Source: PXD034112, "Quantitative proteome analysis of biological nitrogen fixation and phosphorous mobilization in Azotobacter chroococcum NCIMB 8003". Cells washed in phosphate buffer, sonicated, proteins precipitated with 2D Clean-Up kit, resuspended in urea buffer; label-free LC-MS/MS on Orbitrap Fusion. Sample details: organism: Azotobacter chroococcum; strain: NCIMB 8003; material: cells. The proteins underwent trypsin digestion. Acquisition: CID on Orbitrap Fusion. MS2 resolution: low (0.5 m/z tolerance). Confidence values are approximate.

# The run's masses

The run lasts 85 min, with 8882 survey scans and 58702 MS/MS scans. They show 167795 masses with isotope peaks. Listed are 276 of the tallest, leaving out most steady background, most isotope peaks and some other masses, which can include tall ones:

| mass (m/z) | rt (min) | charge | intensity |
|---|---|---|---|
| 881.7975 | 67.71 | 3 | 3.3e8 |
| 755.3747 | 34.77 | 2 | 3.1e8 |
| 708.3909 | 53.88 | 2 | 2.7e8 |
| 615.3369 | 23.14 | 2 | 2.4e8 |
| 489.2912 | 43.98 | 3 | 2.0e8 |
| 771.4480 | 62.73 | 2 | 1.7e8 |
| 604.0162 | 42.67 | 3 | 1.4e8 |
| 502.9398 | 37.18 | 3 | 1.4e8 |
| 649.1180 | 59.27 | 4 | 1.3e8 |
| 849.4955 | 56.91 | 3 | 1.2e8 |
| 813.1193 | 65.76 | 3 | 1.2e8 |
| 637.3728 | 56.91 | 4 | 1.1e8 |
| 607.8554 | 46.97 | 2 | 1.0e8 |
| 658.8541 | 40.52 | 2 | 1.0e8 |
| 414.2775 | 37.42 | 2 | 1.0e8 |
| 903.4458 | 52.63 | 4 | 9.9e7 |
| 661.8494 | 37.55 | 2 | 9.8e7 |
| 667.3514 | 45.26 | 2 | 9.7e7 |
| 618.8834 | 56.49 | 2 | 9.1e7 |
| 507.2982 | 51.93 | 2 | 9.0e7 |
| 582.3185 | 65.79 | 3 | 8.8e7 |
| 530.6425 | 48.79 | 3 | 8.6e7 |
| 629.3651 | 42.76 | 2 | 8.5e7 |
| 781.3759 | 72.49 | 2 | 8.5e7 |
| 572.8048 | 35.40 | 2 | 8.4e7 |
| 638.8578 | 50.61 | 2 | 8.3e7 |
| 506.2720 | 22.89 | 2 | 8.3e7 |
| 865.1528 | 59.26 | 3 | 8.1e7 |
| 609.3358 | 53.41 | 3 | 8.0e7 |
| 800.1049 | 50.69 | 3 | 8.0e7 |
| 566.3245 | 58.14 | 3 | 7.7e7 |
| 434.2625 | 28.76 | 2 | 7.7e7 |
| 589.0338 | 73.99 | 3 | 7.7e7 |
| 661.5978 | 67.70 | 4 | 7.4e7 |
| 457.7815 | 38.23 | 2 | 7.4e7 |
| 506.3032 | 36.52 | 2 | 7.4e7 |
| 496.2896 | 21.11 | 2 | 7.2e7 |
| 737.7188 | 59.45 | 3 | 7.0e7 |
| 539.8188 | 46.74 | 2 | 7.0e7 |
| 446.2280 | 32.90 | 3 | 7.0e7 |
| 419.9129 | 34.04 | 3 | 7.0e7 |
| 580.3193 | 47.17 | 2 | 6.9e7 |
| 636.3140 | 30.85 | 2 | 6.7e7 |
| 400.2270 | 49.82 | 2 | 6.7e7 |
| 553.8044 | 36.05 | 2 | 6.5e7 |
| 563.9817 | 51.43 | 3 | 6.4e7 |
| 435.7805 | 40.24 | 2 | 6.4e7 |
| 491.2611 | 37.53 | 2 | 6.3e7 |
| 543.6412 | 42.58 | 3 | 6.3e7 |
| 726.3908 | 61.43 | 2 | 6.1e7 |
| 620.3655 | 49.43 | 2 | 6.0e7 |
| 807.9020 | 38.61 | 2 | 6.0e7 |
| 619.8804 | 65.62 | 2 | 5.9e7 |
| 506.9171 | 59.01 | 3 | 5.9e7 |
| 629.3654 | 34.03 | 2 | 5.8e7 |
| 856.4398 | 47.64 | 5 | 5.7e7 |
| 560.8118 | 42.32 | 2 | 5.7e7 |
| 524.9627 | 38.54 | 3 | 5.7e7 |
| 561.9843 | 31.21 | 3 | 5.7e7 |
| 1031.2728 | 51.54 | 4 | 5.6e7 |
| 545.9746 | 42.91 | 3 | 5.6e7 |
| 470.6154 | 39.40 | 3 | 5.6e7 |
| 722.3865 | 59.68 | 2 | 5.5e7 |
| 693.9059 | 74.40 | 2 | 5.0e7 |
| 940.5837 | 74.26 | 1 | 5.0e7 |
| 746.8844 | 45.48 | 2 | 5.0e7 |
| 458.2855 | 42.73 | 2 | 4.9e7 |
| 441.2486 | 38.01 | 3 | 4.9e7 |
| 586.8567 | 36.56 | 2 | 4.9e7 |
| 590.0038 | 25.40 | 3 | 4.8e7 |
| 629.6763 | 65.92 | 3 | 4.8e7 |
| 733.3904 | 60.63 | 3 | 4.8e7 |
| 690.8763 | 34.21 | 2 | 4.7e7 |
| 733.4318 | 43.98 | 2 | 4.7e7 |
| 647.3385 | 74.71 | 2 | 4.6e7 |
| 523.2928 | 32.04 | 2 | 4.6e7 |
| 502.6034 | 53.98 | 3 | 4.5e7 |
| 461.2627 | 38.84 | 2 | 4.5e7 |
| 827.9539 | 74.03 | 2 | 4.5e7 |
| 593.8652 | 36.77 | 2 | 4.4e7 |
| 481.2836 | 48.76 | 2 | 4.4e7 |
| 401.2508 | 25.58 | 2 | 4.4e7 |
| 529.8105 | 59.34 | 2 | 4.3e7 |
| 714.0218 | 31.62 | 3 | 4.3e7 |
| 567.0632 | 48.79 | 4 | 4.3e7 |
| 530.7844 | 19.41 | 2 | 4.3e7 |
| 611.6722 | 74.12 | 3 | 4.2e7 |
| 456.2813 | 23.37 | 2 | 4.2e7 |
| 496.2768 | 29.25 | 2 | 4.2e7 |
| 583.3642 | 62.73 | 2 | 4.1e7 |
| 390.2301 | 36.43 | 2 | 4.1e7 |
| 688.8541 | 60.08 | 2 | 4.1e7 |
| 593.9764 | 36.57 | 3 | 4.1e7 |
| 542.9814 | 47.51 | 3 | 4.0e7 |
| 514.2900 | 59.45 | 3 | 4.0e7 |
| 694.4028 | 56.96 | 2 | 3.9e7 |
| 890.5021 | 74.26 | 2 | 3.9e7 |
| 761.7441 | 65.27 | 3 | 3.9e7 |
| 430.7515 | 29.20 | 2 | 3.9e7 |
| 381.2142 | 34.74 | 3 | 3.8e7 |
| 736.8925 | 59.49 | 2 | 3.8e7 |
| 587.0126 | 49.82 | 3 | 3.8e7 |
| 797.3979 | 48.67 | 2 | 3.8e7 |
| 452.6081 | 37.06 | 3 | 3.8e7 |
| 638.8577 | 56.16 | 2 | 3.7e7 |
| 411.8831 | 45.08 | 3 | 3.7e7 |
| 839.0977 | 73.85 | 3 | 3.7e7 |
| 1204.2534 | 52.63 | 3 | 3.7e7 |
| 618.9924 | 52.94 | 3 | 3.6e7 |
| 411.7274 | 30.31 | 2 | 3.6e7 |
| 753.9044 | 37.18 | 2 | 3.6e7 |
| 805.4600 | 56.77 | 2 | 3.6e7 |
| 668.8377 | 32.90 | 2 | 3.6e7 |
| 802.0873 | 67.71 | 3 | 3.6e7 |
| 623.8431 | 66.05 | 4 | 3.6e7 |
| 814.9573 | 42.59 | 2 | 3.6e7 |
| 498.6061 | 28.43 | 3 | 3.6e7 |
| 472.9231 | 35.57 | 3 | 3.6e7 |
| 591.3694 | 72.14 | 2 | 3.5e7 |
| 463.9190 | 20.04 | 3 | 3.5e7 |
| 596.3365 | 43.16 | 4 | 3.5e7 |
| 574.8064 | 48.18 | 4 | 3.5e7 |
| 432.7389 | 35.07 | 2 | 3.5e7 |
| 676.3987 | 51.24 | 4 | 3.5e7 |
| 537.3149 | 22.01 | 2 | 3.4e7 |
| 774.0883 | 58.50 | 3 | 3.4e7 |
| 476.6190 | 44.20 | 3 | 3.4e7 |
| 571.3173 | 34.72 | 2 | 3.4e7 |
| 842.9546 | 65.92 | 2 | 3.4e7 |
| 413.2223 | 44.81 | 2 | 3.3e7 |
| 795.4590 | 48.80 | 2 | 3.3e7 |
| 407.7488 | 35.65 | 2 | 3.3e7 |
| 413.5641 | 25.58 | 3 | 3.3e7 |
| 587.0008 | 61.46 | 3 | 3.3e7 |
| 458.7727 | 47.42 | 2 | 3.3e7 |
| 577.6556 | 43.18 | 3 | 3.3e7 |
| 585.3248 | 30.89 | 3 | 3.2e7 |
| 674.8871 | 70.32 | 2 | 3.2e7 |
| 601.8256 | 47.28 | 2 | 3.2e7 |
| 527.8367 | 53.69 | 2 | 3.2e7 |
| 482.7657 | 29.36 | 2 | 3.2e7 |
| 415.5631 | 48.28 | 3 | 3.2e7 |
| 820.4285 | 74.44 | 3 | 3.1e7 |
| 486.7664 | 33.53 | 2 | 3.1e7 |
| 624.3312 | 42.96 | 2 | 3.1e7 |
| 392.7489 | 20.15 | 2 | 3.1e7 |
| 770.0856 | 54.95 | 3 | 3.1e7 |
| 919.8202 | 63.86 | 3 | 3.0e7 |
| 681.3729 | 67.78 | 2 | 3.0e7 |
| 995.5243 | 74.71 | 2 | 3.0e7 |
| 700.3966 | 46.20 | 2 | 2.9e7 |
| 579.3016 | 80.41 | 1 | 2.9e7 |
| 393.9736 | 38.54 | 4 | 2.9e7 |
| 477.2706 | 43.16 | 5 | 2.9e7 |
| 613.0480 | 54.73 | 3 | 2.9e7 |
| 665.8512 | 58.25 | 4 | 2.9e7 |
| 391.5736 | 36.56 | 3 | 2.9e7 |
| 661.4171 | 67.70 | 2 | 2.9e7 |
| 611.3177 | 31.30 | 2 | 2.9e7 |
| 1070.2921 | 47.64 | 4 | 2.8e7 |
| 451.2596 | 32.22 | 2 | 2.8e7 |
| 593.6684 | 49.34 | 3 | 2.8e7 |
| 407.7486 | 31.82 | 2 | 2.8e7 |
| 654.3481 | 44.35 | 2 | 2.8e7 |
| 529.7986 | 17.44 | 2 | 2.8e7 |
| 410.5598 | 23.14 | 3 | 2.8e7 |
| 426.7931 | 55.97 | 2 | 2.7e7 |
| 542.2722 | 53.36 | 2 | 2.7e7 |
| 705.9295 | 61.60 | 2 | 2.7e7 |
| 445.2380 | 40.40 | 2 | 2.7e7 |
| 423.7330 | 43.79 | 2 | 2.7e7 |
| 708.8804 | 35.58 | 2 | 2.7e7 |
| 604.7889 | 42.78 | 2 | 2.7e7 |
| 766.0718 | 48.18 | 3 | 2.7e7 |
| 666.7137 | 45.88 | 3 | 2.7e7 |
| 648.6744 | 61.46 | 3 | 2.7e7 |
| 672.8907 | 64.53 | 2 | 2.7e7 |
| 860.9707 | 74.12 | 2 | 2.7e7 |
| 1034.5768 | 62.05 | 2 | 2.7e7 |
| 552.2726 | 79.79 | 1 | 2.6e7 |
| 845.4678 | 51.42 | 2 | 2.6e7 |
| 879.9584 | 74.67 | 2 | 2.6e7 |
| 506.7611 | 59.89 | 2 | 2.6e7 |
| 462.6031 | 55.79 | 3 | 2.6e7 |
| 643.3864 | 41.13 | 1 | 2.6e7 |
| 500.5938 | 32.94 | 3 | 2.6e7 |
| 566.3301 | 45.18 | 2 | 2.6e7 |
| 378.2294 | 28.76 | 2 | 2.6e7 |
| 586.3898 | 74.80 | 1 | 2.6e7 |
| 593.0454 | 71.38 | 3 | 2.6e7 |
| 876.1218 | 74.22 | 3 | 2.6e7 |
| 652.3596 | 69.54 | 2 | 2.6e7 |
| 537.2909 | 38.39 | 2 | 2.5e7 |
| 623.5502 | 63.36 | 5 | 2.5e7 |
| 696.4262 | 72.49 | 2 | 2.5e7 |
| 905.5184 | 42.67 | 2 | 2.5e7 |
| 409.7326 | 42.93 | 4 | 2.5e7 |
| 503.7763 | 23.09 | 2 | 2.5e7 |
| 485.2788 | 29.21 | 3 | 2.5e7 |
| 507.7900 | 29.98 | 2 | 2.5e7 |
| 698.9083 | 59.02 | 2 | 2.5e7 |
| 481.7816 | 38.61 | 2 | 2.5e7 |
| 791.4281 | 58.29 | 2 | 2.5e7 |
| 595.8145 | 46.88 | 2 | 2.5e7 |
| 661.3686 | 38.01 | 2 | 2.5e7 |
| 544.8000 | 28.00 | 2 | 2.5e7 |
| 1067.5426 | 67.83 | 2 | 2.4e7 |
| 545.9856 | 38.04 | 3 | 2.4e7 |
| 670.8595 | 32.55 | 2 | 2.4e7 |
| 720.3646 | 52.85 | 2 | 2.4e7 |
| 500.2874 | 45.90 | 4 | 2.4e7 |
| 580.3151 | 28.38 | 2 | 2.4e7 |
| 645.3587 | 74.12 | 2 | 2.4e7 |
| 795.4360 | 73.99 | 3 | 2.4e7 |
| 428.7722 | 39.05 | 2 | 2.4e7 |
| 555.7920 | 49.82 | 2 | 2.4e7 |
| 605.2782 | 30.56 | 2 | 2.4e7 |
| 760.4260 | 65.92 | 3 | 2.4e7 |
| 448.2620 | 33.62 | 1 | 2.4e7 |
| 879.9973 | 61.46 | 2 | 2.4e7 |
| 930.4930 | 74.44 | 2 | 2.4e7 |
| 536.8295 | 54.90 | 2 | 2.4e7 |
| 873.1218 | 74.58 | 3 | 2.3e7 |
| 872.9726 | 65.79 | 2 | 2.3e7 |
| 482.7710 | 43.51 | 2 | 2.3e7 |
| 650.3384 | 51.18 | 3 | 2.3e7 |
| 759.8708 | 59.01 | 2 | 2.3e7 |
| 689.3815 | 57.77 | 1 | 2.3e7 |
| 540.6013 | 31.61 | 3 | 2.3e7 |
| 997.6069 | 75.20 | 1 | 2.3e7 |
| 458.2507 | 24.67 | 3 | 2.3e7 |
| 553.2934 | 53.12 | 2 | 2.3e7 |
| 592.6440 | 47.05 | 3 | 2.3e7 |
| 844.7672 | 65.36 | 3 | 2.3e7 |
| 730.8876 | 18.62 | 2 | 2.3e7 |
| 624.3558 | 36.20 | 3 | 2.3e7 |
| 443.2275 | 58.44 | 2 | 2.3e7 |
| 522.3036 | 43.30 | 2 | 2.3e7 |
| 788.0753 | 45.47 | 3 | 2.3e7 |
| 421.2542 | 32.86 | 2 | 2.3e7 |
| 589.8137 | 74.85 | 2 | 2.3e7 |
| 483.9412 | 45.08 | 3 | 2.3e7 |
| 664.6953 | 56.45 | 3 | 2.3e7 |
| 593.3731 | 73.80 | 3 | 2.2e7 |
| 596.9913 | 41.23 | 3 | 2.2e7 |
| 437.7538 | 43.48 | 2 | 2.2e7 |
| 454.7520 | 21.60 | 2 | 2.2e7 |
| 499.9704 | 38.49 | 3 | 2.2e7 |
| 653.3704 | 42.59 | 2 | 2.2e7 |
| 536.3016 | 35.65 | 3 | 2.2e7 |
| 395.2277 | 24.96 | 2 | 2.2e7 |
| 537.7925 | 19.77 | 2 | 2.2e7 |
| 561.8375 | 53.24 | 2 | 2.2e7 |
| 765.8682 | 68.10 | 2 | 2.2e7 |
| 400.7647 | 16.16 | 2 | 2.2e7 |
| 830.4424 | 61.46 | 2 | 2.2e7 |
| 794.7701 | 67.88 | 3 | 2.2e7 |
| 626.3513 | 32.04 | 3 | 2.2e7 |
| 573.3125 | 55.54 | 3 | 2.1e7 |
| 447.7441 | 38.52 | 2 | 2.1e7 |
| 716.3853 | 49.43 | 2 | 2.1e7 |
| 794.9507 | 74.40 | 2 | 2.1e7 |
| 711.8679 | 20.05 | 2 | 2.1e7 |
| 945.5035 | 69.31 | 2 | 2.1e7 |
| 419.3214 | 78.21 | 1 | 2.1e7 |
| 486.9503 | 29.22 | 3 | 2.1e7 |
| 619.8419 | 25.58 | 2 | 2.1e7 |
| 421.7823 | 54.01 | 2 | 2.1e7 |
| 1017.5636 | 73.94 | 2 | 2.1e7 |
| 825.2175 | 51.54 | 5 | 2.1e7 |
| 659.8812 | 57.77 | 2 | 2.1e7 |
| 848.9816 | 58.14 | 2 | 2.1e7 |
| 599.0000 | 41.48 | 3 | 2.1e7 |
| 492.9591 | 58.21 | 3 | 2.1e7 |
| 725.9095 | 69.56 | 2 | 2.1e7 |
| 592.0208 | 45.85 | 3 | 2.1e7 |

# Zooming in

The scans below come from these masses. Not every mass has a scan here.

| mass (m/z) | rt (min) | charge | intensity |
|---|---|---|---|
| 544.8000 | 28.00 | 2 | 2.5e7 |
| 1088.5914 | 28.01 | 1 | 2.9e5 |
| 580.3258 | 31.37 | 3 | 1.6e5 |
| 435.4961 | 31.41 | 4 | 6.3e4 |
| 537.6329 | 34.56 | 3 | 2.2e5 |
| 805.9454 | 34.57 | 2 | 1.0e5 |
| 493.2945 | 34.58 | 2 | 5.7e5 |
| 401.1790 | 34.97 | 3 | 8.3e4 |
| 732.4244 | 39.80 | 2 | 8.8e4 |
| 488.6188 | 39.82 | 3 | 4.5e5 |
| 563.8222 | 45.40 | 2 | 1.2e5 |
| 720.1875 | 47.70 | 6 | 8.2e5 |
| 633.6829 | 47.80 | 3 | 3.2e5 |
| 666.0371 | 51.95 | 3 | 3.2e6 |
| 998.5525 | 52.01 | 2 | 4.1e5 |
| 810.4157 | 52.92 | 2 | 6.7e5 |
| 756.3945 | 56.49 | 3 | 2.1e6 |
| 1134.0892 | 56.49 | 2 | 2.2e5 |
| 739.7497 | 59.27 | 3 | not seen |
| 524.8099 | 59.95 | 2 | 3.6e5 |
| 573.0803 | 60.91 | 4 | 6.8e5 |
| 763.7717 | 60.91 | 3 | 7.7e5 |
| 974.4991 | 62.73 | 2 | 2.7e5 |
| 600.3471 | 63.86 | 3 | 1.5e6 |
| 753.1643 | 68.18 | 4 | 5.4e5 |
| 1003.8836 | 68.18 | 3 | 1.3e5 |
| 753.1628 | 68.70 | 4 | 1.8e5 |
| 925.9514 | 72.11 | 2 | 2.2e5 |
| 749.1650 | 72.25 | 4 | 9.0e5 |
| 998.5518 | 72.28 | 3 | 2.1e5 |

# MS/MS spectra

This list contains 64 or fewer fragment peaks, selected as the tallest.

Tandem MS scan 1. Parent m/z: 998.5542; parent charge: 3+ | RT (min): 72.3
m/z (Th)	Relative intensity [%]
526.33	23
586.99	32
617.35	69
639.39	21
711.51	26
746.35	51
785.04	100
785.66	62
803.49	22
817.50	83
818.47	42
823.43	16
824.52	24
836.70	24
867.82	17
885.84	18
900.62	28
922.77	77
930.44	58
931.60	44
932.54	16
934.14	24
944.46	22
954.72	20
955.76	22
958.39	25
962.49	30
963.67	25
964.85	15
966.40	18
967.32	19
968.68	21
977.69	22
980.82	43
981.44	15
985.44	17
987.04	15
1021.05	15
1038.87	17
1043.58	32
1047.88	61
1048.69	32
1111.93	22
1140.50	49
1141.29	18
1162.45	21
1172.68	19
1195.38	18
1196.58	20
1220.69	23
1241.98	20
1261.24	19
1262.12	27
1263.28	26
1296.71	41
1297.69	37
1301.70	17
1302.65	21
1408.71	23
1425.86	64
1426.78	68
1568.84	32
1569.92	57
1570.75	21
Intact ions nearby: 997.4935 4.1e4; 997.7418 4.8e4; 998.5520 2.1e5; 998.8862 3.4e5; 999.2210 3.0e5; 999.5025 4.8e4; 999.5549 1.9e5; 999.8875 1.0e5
Fragment ions: {"617.35": "y6", "746.35": "y7 +E", "817.50": "y8 +A", "930.44": "y9 +L", "1043.58": "y10 +L", "1172.68": "y11 +E", "1301.70": "y12 +E", "1568.84": "y15 +PGL", "785.04": "y15(2+)", "955.76": "y18(2+) +IVE", "1047.88": "y20(2+) +SP", "1111.93": "y21(2+) +K", "1140.50": "y22(2+) +G", "803.49": "y23(3+) +Q", "1261.24": "y24(2+) +N", "922.77": "y26(3+) +MI", "900.62": "b8", "1296.71": "b12", "1425.86": "b13 +E", "1195.38": "y23-18(2+)", "1408.71": "b13-17", "586.99": "y11(2+) or b5", "818.47": "y8 isotope", "931.60": "y9 isotope", "1297.69": "b12 isotope", "1426.78": "b13 isotope"}
ID: IDMINQGKSPIVEPGLEELLAEGVKTGR (0.99)

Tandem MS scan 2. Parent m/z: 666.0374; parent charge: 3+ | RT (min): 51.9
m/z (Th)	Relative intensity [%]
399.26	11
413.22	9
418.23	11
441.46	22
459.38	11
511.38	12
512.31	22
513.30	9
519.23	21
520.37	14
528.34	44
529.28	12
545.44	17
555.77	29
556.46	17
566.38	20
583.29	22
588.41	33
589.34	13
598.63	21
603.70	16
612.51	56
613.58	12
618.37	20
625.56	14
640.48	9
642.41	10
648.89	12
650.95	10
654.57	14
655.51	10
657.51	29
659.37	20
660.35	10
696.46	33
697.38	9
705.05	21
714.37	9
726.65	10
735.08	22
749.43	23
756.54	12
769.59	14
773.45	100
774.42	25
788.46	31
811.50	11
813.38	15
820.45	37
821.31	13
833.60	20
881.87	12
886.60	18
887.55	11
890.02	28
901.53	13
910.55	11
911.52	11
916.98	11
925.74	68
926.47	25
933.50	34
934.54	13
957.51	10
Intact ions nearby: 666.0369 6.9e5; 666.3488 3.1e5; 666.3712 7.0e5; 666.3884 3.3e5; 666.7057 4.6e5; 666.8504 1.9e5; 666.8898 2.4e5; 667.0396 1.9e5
Fragment ions: {"459.38": "y4", "588.41": "y5 +E", "659.37": "y6 +A", "773.45": "y7 +N", "886.60": "y8 +L", "957.51": "y9 +A", "735.08": "y14(2+)", "528.34": "b5", "811.50": "b8 +PEG", "910.55": "b9 +V", "555.77": "b11(2+) +EA", "612.51": "b12(2+) +L", "705.05": "b14(2+) +NA", "769.59": "b15(2+) +E", "833.60": "b16(2+) +Q", "890.02": "b17(2+) +L", "925.74": "b18(2+) +A", "529.28": "b5 isotope", "589.34": "y5 isotope", "660.35": "y6 isotope", "774.42": "y7 isotope", "887.55": "y8 isotope"}
ID: SKAQLPEGVEALNAEQLAK (0.99)

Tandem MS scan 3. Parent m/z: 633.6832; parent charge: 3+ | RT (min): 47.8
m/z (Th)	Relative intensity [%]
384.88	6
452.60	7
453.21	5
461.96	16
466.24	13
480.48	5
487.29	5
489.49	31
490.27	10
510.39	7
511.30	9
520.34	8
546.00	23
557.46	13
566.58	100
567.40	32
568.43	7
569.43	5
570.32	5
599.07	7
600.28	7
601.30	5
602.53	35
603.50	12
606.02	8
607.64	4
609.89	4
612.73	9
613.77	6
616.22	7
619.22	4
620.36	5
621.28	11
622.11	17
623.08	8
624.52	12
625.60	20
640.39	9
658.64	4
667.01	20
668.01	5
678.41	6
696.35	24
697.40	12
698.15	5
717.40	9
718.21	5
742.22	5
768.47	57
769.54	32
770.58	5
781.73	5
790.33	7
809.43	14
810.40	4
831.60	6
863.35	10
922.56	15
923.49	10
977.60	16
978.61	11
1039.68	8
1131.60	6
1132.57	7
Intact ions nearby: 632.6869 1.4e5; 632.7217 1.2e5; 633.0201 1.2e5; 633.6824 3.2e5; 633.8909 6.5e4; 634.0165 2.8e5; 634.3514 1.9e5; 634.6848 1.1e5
Fragment ions: {"466.24": "y3 +YQR", "696.35": "y5 +ET", "809.43": "y6 +L", "977.60": "y8 +PA", "489.49": "y8(2+)", "1131.60": "y10 +PG", "566.58": "y10(2+)", "511.30": "b4", "640.39": "b5 +E", "768.47": "b6 +Q", "384.88": "b6(2+)", "922.56": "b8 +PG", "461.96": "b8(2+)", "510.39": "b9(2+) +P", "546.00": "b10(2+) +A", "602.53": "b11(2+) +L", "667.01": "b12(2+) +E", "717.40": "b13(2+) +T", "678.41": "y5-18", "557.46": "y10-18(2+)", "697.40": "y5 isotope", "769.54": "b6 isotope", "810.40": "y6 isotope", "923.49": "b8 isotope", "978.61": "y8 isotope"}
ID: RLQLEQPGPALETYQR (0.99)

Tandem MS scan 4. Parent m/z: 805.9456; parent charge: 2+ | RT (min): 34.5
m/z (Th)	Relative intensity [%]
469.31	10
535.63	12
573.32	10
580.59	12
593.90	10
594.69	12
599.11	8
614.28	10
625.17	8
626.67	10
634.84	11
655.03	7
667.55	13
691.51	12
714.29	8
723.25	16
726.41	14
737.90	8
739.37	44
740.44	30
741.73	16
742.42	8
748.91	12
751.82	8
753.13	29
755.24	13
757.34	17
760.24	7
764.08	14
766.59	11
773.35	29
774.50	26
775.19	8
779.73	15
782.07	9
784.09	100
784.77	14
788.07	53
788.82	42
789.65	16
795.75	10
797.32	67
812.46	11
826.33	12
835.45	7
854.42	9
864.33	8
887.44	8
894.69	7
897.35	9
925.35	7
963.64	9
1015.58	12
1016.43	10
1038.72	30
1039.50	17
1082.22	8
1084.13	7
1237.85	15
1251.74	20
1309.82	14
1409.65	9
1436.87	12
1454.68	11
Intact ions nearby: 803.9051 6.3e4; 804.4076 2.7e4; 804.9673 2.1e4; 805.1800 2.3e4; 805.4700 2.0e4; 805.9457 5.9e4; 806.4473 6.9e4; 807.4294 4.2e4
Fragment ions: {"573.32": "y5", "757.34": "y7 +AL", "1015.58": "y9 +EE", "714.29": "y13(2+)", "854.42": "b8", "925.35": "b9 +A", "1038.72": "b10 +L", "1237.85": "b12 +AQ", "655.03": "b13(2+) +A", "1436.87": "b14 +Q", "1251.74": "y11-17", "797.32": "precursor-18(2+)"}
ID: ALGTPREEALAQAQR (0.99)

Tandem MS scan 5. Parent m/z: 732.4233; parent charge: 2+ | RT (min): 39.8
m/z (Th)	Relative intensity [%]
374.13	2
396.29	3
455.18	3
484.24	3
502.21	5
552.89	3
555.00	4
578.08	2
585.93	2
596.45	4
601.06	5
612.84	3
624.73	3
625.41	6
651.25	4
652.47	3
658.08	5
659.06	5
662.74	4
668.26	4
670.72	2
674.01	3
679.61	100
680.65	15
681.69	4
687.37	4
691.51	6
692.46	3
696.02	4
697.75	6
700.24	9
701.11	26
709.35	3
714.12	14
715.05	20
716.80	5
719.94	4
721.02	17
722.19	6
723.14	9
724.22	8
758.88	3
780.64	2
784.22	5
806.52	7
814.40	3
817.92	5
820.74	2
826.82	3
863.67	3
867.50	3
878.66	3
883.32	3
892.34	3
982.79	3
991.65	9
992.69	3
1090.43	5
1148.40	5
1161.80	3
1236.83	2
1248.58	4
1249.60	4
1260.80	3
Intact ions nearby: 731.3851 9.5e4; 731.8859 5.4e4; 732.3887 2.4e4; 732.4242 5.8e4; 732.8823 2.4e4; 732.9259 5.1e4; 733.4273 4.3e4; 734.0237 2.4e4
Fragment ions: {"806.52": "y7", "991.65": "y9 +GK", "1090.43": "y10 +V", "1248.58": "y12 +SA", "374.13": "b4", "1260.80": "b12", "679.61": "y13-18(2+)", "455.18": "b5-18", "502.21": "a6", "723.14": "precursor-18(2+)", "992.69": "y9 isotope"}
ID: SKSAVGKLFNDLGK (0.99)

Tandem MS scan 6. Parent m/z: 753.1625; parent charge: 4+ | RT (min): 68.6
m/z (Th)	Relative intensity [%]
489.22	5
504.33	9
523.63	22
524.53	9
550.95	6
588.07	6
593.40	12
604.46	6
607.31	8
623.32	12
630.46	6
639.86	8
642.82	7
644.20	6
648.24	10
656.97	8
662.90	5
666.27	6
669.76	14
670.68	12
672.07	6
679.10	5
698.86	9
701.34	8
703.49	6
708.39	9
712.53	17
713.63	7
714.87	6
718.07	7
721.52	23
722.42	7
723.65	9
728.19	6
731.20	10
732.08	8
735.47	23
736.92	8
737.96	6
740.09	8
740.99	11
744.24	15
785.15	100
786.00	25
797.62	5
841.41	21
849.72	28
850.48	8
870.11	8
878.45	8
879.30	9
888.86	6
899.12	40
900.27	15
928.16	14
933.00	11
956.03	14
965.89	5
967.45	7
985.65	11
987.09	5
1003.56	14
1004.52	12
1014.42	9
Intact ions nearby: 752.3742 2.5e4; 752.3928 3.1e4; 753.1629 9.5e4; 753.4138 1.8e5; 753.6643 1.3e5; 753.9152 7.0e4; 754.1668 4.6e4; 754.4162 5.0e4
Fragment ions: {"785.15": "y15(2+)", "849.72": "y16(2+) +E", "899.12": "y17(2+) +V", "489.22": "b4", "731.20": "b6 +NQ", "1003.56": "b9 +GKS", "721.52": "b13(2+)"}
ID: IDM(+15.99)INQGKSPIVEPGLEELLAEGVKTGR (0.90)

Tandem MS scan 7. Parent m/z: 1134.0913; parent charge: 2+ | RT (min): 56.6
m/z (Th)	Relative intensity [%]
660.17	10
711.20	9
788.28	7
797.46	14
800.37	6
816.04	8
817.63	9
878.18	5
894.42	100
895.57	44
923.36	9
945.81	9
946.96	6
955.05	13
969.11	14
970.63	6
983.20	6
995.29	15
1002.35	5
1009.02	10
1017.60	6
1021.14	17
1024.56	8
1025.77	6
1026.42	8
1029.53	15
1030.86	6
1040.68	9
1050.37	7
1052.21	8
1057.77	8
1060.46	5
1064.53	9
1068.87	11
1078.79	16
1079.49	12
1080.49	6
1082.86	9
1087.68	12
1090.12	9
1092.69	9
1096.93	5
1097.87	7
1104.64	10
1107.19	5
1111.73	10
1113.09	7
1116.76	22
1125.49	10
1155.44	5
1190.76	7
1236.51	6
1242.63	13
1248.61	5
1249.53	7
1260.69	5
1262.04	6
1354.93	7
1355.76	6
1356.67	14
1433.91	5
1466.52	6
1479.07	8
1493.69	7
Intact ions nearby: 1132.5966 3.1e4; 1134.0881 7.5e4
Fragment ions: {"660.17": "y6", "797.46": "y7 +H", "894.42": "y8 +P", "1078.79": "y10 +AI", "1248.61": "y12 +GI", "1433.91": "y14 +GQ", "1260.69": "b13", "1002.35": "b10-17", "1242.63": "b13-18", "1356.67": "b14-17", "895.57": "y8 isotope"}
ID: EAQGSTFLGQGIAIPHGTPETR (0.90)

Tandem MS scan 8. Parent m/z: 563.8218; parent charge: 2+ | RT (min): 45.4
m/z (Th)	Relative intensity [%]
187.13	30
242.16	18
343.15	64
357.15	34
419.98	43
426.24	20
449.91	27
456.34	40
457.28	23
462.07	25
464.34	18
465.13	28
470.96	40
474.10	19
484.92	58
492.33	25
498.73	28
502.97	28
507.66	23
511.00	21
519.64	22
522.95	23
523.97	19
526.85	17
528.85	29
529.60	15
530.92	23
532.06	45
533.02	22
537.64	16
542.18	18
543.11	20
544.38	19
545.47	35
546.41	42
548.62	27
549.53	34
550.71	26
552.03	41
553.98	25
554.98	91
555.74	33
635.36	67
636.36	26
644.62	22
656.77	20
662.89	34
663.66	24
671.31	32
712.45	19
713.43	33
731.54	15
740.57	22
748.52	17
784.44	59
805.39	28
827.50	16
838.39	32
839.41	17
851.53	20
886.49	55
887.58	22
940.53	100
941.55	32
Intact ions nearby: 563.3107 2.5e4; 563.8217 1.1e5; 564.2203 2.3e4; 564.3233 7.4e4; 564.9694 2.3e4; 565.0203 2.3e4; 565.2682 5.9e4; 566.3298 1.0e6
Fragment ions: {"187.13": "y2 +PA", "343.15": "y3 +R", "456.34": "y4 +I", "740.57": "y7 +GQV", "827.50": "y8 +S", "449.91": "y9(2+) +A", "671.31": "b7", "784.44": "b8 +I", "940.53": "b9 +R", "470.96": "b9(2+)", "426.24": "b5-18", "554.98": "precursor-18(2+)", "941.55": "b9 isotope"}
ID: DLASGQVIRPA (0.99)

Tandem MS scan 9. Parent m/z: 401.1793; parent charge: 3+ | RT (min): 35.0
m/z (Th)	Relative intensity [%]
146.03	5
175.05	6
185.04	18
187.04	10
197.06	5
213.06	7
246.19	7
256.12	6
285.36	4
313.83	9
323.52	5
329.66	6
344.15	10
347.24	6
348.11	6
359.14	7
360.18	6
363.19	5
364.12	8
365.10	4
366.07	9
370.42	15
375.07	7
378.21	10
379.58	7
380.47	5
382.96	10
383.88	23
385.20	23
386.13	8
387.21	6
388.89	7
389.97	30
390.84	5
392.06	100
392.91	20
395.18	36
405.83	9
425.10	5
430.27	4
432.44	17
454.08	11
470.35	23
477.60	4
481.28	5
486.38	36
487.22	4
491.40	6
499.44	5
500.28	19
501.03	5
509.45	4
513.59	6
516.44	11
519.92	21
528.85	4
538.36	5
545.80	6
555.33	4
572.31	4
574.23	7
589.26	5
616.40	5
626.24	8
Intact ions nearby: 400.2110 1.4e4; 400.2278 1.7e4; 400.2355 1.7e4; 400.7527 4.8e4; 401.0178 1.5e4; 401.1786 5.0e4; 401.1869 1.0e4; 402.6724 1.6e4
Fragment ions: no assignments
ID: no confident match

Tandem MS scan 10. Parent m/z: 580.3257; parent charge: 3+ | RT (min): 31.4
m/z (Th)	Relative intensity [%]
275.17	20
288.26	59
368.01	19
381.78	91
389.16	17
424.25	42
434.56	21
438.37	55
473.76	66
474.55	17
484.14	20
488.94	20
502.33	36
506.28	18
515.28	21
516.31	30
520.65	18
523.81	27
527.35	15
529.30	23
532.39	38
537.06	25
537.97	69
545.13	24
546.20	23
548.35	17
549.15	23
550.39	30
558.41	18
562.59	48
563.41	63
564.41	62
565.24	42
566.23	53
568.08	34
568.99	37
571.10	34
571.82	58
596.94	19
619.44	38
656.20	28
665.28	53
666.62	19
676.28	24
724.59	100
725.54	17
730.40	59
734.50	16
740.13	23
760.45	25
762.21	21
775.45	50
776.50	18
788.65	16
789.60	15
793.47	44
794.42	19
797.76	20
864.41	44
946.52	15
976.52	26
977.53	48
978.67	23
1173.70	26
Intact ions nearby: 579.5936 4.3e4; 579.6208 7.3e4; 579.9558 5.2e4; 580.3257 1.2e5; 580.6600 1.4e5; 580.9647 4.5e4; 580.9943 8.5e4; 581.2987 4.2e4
Fragment ions: {"389.16": "y4", "502.33": "y5 +L", "665.28": "y6 +Y", "793.47": "y7 +Q", "864.41": "y8 +A", "977.53": "y9 +I", "1173.70": "y11 +PV", "656.20": "y12(2+) +H", "724.59": "y13(2+) +H", "788.65": "y14(2+) +K", "566.23": "b4", "381.78": "b6(2+) +PV", "438.37": "b7(2+) +I", "946.52": "b8 +A", "473.76": "b8(2+)", "537.97": "b9(2+) +Q", "619.44": "b10(2+) +Y", "740.13": "b12(2+) +LQ", "794.42": "y7 isotope", "978.67": "y9 isotope"}
ID: YKHHPVIAQYLQGGK (0.99)

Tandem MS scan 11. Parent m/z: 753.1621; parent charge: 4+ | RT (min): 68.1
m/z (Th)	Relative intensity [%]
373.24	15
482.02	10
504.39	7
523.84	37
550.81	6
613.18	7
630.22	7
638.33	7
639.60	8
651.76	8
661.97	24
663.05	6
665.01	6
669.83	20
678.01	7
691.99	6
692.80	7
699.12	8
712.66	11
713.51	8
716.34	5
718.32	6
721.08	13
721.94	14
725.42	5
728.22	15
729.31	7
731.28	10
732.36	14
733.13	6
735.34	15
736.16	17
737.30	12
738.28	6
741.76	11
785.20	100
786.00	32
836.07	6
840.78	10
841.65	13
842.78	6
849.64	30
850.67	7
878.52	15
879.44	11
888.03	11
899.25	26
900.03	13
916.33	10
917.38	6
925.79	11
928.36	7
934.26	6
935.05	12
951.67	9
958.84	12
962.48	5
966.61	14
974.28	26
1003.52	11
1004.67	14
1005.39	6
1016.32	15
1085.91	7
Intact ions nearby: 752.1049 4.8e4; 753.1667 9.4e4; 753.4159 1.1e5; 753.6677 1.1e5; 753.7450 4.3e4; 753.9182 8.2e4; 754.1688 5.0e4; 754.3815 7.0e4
Same precursor as scan 6. Shared peaks include scan 6's b6, b9, y15(2+), y16(2+) and y17(2+).
Fragment ions: {"785.20": "y15(2+)", "523.84": "y15(3+)", "849.64": "y16(2+) +E", "899.25": "y17(2+) +V", "669.83": "y19(3+) +PI", "741.76": "y21(3+) +KS", "731.28": "b6", "916.33": "b8 +GK", "1003.52": "b9 +S", "550.81": "b10(2+) +P", "917.38": "b8 isotope"}
ID: IDM(+15.99)INQGKSPIVEPGLEELLAEGVKTGR (0.98)

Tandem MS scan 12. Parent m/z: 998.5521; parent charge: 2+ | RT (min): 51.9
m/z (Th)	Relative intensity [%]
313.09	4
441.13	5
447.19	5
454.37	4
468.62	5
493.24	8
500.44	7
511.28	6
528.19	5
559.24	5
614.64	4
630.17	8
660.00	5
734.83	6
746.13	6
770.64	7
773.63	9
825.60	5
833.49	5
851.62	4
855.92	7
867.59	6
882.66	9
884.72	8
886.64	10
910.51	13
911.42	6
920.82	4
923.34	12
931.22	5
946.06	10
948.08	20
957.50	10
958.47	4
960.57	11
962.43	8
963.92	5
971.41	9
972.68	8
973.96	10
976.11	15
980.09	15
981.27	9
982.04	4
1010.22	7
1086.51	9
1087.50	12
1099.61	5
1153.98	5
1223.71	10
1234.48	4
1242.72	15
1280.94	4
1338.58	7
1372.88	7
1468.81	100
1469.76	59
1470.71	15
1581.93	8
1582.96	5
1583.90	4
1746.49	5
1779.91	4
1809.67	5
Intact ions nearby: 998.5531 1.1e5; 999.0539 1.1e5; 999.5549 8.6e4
Same neutral mass as scan 2, at another charge and at about the same time. Recurring here: that scan's b9, b16(2+), y7, y8 and y9.
Fragment ions: {"773.63": "y7", "886.64": "y8 +L", "957.50": "y9 +A", "1086.51": "y10 +E", "1242.72": "y12 +GV", "1468.81": "y14 +PE", "1581.93": "y15 +L", "910.51": "b9", "1223.71": "b12 +EAL", "833.49": "b16(2+)", "946.06": "y18-18(2+)", "511.28": "b5-17", "500.44": "a5", "911.42": "b9 isotope", "958.47": "y9 isotope", "1469.76": "y14 isotope", "1582.96": "y15 isotope"}
ID: SKAQLPEGVEALNAEQLAK (0.99)

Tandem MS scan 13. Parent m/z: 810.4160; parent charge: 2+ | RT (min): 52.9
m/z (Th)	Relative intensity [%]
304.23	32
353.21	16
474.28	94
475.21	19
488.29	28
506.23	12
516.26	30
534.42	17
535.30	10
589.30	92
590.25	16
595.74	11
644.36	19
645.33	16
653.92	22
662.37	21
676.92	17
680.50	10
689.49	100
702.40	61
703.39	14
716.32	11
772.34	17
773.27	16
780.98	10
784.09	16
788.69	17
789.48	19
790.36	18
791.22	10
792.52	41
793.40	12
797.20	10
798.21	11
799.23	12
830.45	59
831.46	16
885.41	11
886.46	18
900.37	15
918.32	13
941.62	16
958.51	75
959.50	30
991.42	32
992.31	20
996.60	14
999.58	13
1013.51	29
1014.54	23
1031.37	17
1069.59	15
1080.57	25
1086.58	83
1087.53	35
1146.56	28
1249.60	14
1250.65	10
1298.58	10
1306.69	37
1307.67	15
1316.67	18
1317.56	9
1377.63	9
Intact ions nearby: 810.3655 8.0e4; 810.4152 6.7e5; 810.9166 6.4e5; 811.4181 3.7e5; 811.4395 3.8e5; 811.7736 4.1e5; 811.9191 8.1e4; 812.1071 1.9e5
Fragment ions: {"304.23": "y2 +ER", "474.28": "y4 +GI", "589.30": "y5 +D", "702.40": "y6 +L", "830.45": "y7 +Q", "958.51": "y8 +Q", "1086.58": "y9 +Q", "1249.60": "y10 +Y", "1306.69": "y11 +G", "653.92": "y11(2+)", "1377.63": "y12 +A", "689.49": "y12(2+)", "534.42": "b5", "662.37": "b6 +Q", "918.32": "b8 +QQ", "1146.56": "b10 +LD", "1316.67": "b12 +GI", "1069.59": "y9-17", "353.21": "b4-18", "516.26": "b5-18", "644.36": "b6-18", "772.34": "b7-18", "900.37": "b8-18", "1013.51": "b9-18", "1298.58": "b12-18", "506.23": "a5", "475.21": "y4 isotope", "590.25": "y5 isotope", "703.39": "y6 isotope", "831.46": "y7 isotope", "959.50": "y8 isotope", "1087.53": "y9 isotope", "1250.65": "y10 isotope", "1307.67": "y11 isotope", "1317.56": "b12 isotope"}
ID: ELAGYQQQLDGIER (0.99)

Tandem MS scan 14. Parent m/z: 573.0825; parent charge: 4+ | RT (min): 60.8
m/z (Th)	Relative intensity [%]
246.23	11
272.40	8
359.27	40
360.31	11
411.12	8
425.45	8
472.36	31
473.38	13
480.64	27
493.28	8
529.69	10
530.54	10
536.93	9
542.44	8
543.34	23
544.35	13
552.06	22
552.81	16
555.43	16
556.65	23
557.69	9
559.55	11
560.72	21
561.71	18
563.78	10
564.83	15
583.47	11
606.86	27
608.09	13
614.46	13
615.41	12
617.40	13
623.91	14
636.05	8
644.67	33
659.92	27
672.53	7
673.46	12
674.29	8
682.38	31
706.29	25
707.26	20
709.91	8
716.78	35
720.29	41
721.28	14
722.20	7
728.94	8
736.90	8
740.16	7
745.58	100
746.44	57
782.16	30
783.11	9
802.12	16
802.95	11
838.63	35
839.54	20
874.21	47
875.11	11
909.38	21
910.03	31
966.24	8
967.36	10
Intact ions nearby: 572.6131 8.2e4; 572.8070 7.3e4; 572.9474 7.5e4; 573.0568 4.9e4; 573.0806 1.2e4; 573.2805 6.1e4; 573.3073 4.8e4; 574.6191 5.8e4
Fragment ions: {"246.23": "y2 +AR", "359.27": "y3 +L", "472.36": "y4 +L", "543.34": "y5 +A", "272.40": "y5(2+)", "614.46": "y6 +A", "536.93": "y16(3+)", "659.92": "y20(3+)", "716.78": "y22(3+) +GL", "782.16": "b17(2+)", "838.63": "b18(2+) +L", "874.21": "b19(2+) +A", "966.24": "b21(2+) +AL", "644.67": "b21(3+)", "673.46": "b14-18(2+)", "682.38": "b8 or b14(2+)", "360.31": "y3 isotope", "473.38": "y4 isotope"}
ID: AAGLAGKLESEQAHGAALAALLAR (0.90)

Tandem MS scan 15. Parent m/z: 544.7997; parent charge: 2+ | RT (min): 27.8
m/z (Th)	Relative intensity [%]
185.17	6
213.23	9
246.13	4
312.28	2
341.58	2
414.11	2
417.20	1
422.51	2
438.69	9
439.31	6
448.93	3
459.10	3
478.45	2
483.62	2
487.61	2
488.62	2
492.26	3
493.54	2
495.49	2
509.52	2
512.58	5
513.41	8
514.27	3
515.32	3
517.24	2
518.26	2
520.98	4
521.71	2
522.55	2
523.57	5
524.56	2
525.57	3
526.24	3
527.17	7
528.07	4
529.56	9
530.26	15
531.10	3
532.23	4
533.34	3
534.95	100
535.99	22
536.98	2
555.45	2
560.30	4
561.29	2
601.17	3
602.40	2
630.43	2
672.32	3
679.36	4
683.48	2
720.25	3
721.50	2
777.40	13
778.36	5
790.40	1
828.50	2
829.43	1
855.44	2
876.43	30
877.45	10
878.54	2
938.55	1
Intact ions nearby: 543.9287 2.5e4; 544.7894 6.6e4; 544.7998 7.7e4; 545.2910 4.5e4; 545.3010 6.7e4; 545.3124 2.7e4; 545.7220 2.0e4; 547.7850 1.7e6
Fragment ions: {"560.30": "y5", "777.40": "y7 +GC(+57.02)", "876.43": "y8 +V", "438.69": "y8(2+)", "213.23": "b2 +VI", "855.44": "b8", "185.17": "a2", "561.29": "y5 isotope", "778.36": "y7 isotope", "877.45": "y8 isotope"}
ID: VIVGC(+57.02)TPQSK (0.99)

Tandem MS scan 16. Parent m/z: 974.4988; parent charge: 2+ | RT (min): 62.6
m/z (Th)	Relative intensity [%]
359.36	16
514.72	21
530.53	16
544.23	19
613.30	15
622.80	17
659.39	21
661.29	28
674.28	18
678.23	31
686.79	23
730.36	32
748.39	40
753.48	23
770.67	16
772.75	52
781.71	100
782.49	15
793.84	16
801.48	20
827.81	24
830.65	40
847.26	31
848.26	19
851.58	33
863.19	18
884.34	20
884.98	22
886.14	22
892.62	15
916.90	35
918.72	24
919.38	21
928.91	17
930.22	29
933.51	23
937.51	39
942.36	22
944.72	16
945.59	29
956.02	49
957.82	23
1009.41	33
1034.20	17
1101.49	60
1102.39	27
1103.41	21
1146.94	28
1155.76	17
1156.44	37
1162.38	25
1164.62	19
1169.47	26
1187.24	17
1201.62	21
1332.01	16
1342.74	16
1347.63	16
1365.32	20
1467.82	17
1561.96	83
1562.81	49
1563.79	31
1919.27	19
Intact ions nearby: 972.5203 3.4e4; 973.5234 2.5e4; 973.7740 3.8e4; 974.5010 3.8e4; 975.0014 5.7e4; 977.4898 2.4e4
Fragment ions: {"544.23": "y6", "659.39": "y7 +D", "730.36": "y8 +A", "801.48": "y9 +A", "1101.49": "y12 +ENG", "1561.96": "y16", "781.71": "y16(2+)", "830.65": "y17(2+) +V", "748.39": "b7", "847.26": "b8 +V", "1201.62": "b12-17", "848.26": "b8 isotope", "1102.39": "y12 isotope", "1562.81": "y16 isotope"}
ID: ATDVPTYVENGAADLGVAGK (0.90)

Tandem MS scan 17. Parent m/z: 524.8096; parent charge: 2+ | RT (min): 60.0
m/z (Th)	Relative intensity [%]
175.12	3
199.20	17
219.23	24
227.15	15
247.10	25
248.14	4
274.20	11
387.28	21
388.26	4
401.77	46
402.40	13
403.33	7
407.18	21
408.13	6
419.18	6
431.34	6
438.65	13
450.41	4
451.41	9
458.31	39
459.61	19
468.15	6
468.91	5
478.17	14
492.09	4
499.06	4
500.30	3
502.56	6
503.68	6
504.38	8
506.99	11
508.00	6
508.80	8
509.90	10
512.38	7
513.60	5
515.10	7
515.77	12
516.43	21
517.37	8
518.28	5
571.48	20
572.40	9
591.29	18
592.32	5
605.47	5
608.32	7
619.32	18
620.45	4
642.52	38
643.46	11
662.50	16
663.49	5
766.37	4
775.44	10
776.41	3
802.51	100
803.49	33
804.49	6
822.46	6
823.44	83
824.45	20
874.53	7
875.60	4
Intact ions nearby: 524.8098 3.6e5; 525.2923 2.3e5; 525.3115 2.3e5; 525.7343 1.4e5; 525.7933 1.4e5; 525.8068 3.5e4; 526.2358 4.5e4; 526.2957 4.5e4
Fragment ions: {"175.12": "y1 +R", "274.20": "y2 +V", "387.28": "y3 +L", "458.31": "y4 +A", "571.48": "y5 +L", "642.52": "y6 +A", "802.51": "y7 +C(+57.02)", "401.77": "y7(2+)", "451.41": "y8(2+) +V", "247.10": "b2 +FV", "407.18": "b3 +C(+57.02)", "478.17": "b4 +A", "591.29": "b5 +L", "775.44": "b7 +AL", "874.53": "b8 +V", "219.23": "a2", "515.77": "precursor-18(2+)", "388.26": "y3 isotope", "408.13": "b3 isotope", "572.40": "y5 isotope", "592.32": "b5 isotope", "643.46": "y6 isotope", "776.41": "b7 isotope", "803.49": "y7 isotope", "875.60": "b8 isotope"}
ID: FVC(+57.02)ALALVR (0.99)

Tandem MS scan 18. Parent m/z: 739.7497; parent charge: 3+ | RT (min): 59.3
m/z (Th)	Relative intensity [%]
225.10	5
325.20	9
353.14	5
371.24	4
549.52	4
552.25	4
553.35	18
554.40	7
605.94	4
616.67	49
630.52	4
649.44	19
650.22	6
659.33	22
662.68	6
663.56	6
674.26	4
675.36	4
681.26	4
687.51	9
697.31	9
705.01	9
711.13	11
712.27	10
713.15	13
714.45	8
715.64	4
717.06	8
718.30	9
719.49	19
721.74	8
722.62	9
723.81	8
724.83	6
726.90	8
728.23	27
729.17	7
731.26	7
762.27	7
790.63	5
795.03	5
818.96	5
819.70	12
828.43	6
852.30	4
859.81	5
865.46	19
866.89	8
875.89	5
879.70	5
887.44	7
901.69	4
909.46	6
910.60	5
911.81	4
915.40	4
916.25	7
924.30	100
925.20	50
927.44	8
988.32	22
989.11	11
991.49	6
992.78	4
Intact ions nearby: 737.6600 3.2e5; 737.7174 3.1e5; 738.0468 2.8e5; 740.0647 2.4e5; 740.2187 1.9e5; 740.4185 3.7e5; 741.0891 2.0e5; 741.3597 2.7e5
Fragment ions: {"818.96": "y13(2+)", "924.30": "y15(2+) +PL", "616.67": "y15(3+)", "988.32": "y17(2+) +GA", "659.33": "y17(3+)", "371.24": "b4", "225.10": "b2-18", "353.14": "b4-18", "687.51": "b13-18(2+)", "553.35": "a6"}
ID: ELGAPLNTPVKRDDIYLFR (0.70) / other (0.30)

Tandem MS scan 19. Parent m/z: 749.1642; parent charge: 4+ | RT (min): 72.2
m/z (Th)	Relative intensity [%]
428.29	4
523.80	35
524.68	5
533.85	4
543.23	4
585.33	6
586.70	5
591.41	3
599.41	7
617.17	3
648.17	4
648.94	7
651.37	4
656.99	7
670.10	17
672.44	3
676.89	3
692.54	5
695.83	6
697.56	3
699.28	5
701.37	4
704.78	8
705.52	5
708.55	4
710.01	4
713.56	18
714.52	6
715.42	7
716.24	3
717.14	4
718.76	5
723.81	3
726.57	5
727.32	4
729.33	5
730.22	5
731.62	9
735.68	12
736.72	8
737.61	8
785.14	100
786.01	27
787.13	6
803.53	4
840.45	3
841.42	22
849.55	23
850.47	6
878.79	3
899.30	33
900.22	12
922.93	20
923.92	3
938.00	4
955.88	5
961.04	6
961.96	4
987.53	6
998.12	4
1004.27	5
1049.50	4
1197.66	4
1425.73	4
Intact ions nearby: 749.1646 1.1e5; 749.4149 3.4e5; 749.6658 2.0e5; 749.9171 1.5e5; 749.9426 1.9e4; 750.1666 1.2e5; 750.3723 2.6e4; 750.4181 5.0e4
The same neutral mass as scan 1, at another charge and at about the same time. The peaks in common include that scan's b13, y15(2+) and y26(3+).
Fragment ions: {"785.14": "y15(2+)", "523.80": "y15(3+)", "849.55": "y16(2+) +E", "899.30": "y17(2+) +V", "1004.27": "y19(2+) +PI", "670.10": "y19(3+)", "841.42": "y24(3+)", "922.93": "y26(3+) +MI", "715.42": "b6", "987.53": "b9 +GKS", "1197.66": "b11 +PI", "1425.73": "b13 +VE", "713.56": "b13(2+)", "716.24": "b6 isotope"}
ID: IDMINQGKSPIVEPGLEELLAEGVKTGR (0.99)

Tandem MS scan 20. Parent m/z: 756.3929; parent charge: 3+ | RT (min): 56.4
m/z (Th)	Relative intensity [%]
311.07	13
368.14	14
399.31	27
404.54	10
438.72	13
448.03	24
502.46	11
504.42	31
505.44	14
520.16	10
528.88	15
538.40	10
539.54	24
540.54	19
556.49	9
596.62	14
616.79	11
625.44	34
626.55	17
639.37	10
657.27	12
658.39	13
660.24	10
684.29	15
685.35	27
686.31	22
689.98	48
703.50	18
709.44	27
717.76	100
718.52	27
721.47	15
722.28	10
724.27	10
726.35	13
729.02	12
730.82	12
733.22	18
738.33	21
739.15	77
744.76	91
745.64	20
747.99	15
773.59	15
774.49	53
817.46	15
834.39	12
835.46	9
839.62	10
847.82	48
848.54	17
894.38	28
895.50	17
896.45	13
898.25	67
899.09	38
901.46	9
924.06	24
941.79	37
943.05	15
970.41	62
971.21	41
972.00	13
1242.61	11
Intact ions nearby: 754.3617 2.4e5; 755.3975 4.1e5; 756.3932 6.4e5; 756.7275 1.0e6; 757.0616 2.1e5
Fragment ions: {"502.46": "y4", "660.24": "y6 +GT", "399.31": "y7(2+) +H", "894.38": "y8 +P", "504.42": "y9(2+) +I", "596.62": "y11(2+) +IA", "717.76": "y14(2+) +GQG", "847.82": "y16(2+) +FL", "898.25": "y17(2+) +T", "941.79": "y18(2+) +S", "970.41": "y19(2+) +G", "689.98": "y20(3+) +Q", "721.47": "b7", "834.39": "b8 +L", "311.07": "b3-18", "368.14": "b4-18", "817.46": "b8-17", "895.50": "y8 isotope"}
ID: EAQGSTFLGQGIAIPHGTPETR (0.99)

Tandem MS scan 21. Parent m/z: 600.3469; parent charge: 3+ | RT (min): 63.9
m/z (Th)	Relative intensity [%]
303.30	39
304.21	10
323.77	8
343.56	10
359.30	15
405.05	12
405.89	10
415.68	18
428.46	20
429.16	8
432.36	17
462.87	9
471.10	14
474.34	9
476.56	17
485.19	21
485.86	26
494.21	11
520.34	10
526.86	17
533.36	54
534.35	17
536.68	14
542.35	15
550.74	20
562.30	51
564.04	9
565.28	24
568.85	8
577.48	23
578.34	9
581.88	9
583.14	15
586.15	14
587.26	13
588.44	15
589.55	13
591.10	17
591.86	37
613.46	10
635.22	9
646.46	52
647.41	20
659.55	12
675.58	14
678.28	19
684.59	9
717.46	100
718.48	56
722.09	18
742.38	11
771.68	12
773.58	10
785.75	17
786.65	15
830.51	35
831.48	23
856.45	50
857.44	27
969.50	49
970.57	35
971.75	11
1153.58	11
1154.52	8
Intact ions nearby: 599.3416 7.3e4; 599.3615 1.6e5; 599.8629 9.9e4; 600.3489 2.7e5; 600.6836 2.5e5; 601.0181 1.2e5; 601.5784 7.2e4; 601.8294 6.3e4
Fragment ions: {"303.30": "y2 +KR", "432.36": "y3 +E", "533.36": "y4 +T", "646.46": "y5 +L", "323.77": "y5(2+)", "717.46": "y6 +A", "359.30": "y6(2+)", "830.51": "y7 +L", "562.30": "y14(3+)", "613.46": "b5", "742.38": "b6 +E", "856.45": "b7 +N", "969.50": "b8 +L", "485.19": "b8(2+)", "1153.58": "b10 +LA", "577.48": "b10(2+)", "684.59": "b12(2+) +LT", "675.58": "b12-18(2+)", "534.35": "y4 isotope", "647.41": "y5 isotope", "718.48": "y6 isotope", "831.48": "y7 isotope", "857.44": "b7 isotope", "970.57": "b8 isotope", "1154.52": "b10 isotope"}
ID: DRVELENLLALTEKR (0.99)

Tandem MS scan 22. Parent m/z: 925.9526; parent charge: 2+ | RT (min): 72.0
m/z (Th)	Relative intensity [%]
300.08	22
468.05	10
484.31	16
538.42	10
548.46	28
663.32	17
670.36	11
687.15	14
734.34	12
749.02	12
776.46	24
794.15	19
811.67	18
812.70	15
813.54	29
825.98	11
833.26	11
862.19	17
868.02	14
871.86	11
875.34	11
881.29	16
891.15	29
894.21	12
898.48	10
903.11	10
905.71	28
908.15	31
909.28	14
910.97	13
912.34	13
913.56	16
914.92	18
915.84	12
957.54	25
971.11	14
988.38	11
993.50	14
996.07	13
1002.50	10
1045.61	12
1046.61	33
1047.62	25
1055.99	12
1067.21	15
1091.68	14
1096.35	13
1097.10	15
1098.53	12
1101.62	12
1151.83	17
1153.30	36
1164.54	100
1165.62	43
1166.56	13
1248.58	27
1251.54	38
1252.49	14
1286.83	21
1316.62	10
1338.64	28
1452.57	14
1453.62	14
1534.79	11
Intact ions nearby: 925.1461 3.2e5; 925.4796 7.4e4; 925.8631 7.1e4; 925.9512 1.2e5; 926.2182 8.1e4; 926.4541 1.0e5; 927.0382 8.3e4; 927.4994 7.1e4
Fragment ions: {"663.32": "y6", "734.34": "y7 +A", "881.29": "y8 +F", "1164.54": "y10 +PW", "1251.54": "y11 +S", "1338.64": "y12 +S", "1452.57": "y13 +N", "776.46": "y14(2+) +V", "300.08": "b2 +LW", "670.36": "b6-17", "1165.62": "y10 isotope", "1252.49": "y11 isotope", "1453.62": "y13 isotope"}
ID: LWVNSSPWFADTDNAK (0.99)

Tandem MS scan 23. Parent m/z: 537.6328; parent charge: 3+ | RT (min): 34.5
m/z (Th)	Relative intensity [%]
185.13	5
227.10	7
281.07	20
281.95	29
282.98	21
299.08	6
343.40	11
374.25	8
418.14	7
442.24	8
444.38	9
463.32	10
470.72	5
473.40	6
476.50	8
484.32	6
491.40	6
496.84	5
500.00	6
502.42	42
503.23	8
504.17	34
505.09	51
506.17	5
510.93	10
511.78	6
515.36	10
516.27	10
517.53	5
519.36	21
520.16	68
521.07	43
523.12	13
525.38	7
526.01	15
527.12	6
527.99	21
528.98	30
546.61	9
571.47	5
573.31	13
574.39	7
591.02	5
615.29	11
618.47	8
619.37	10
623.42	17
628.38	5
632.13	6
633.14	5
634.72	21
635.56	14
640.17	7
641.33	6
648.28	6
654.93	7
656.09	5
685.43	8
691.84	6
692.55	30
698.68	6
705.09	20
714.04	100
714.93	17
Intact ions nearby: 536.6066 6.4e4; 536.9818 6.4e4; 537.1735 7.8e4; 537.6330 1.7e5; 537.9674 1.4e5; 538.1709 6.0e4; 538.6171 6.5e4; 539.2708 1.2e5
The same neutral mass as scan 4, at another charge and at about the same time. Recurring here: that scan's b13(2+), y5 and y13(2+).
Fragment ions: {"374.25": "y3 +AQR", "502.42": "y4 +Q", "573.31": "y5 +A", "685.43": "y12(2+)", "714.04": "y13(2+) +G", "185.13": "b2 +AL", "343.40": "b4 +GT", "463.32": "b9(2+)", "520.16": "b10(2+) +L", "619.37": "b12(2+) +AQ", "654.93": "b13(2+) +A", "510.93": "b10-18(2+)", "546.61": "b11-18(2+)", "503.23": "y4 isotope"}
ID: ALGTPREEALAQAQR (0.99)

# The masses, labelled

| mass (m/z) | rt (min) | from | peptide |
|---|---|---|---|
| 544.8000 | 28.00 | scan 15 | VIVGC(+57.02)TPQSK |
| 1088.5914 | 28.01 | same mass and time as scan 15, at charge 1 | VIVGC(+57.02)TPQSK |
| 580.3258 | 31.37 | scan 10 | YKHHPVIAQYLQGGK |
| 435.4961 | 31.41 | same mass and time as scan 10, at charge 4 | YKHHPVIAQYLQGGK |
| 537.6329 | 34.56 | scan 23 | ALGTPREEALAQAQR |
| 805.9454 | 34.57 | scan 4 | ALGTPREEALAQAQR |
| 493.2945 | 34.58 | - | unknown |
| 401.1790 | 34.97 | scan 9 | unknown |
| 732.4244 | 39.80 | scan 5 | SKSAVGKLFNDLGK |
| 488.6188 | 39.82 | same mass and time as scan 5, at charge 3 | SKSAVGKLFNDLGK |
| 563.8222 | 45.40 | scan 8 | DLASGQVIRPA |
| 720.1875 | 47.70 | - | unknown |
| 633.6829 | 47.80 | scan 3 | RLQLEQPGPALETYQR |
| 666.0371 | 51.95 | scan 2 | SKAQLPEGVEALNAEQLAK |
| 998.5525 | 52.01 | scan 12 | SKAQLPEGVEALNAEQLAK |
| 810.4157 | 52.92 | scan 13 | ELAGYQQQLDGIER |
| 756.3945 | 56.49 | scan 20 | EAQGSTFLGQGIAIPHGTPETR |
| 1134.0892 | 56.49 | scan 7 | EAQGSTFLGQGIAIPHGTPETR |
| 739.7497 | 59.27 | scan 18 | ELGAPLNTPVKRDDIYLFR (uncertain) |
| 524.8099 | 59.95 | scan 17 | FVC(+57.02)ALALVR |
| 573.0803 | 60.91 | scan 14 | AAGLAGKLESEQAHGAALAALLAR |
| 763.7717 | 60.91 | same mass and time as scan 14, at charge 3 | AAGLAGKLESEQAHGAALAALLAR |
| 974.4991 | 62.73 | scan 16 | ATDVPTYVENGAADLGVAGK |
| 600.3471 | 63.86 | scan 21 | DRVELENLLALTEKR |
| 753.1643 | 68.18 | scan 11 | IDM(+15.99)INQGKSPIVEPGLEELLAEGVKTGR |
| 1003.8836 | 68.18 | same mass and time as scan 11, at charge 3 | IDM(+15.99)INQGKSPIVEPGLEELLAEGVKTGR |
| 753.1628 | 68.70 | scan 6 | IDM(+15.99)INQGKSPIVEPGLEELLAEGVKTGR |
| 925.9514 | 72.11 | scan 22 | LWVNSSPWFADTDNAK |
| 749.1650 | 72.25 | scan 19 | IDMINQGKSPIVEPGLEELLAEGVKTGR |
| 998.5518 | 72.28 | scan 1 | IDMINQGKSPIVEPGLEELLAEGVKTGR |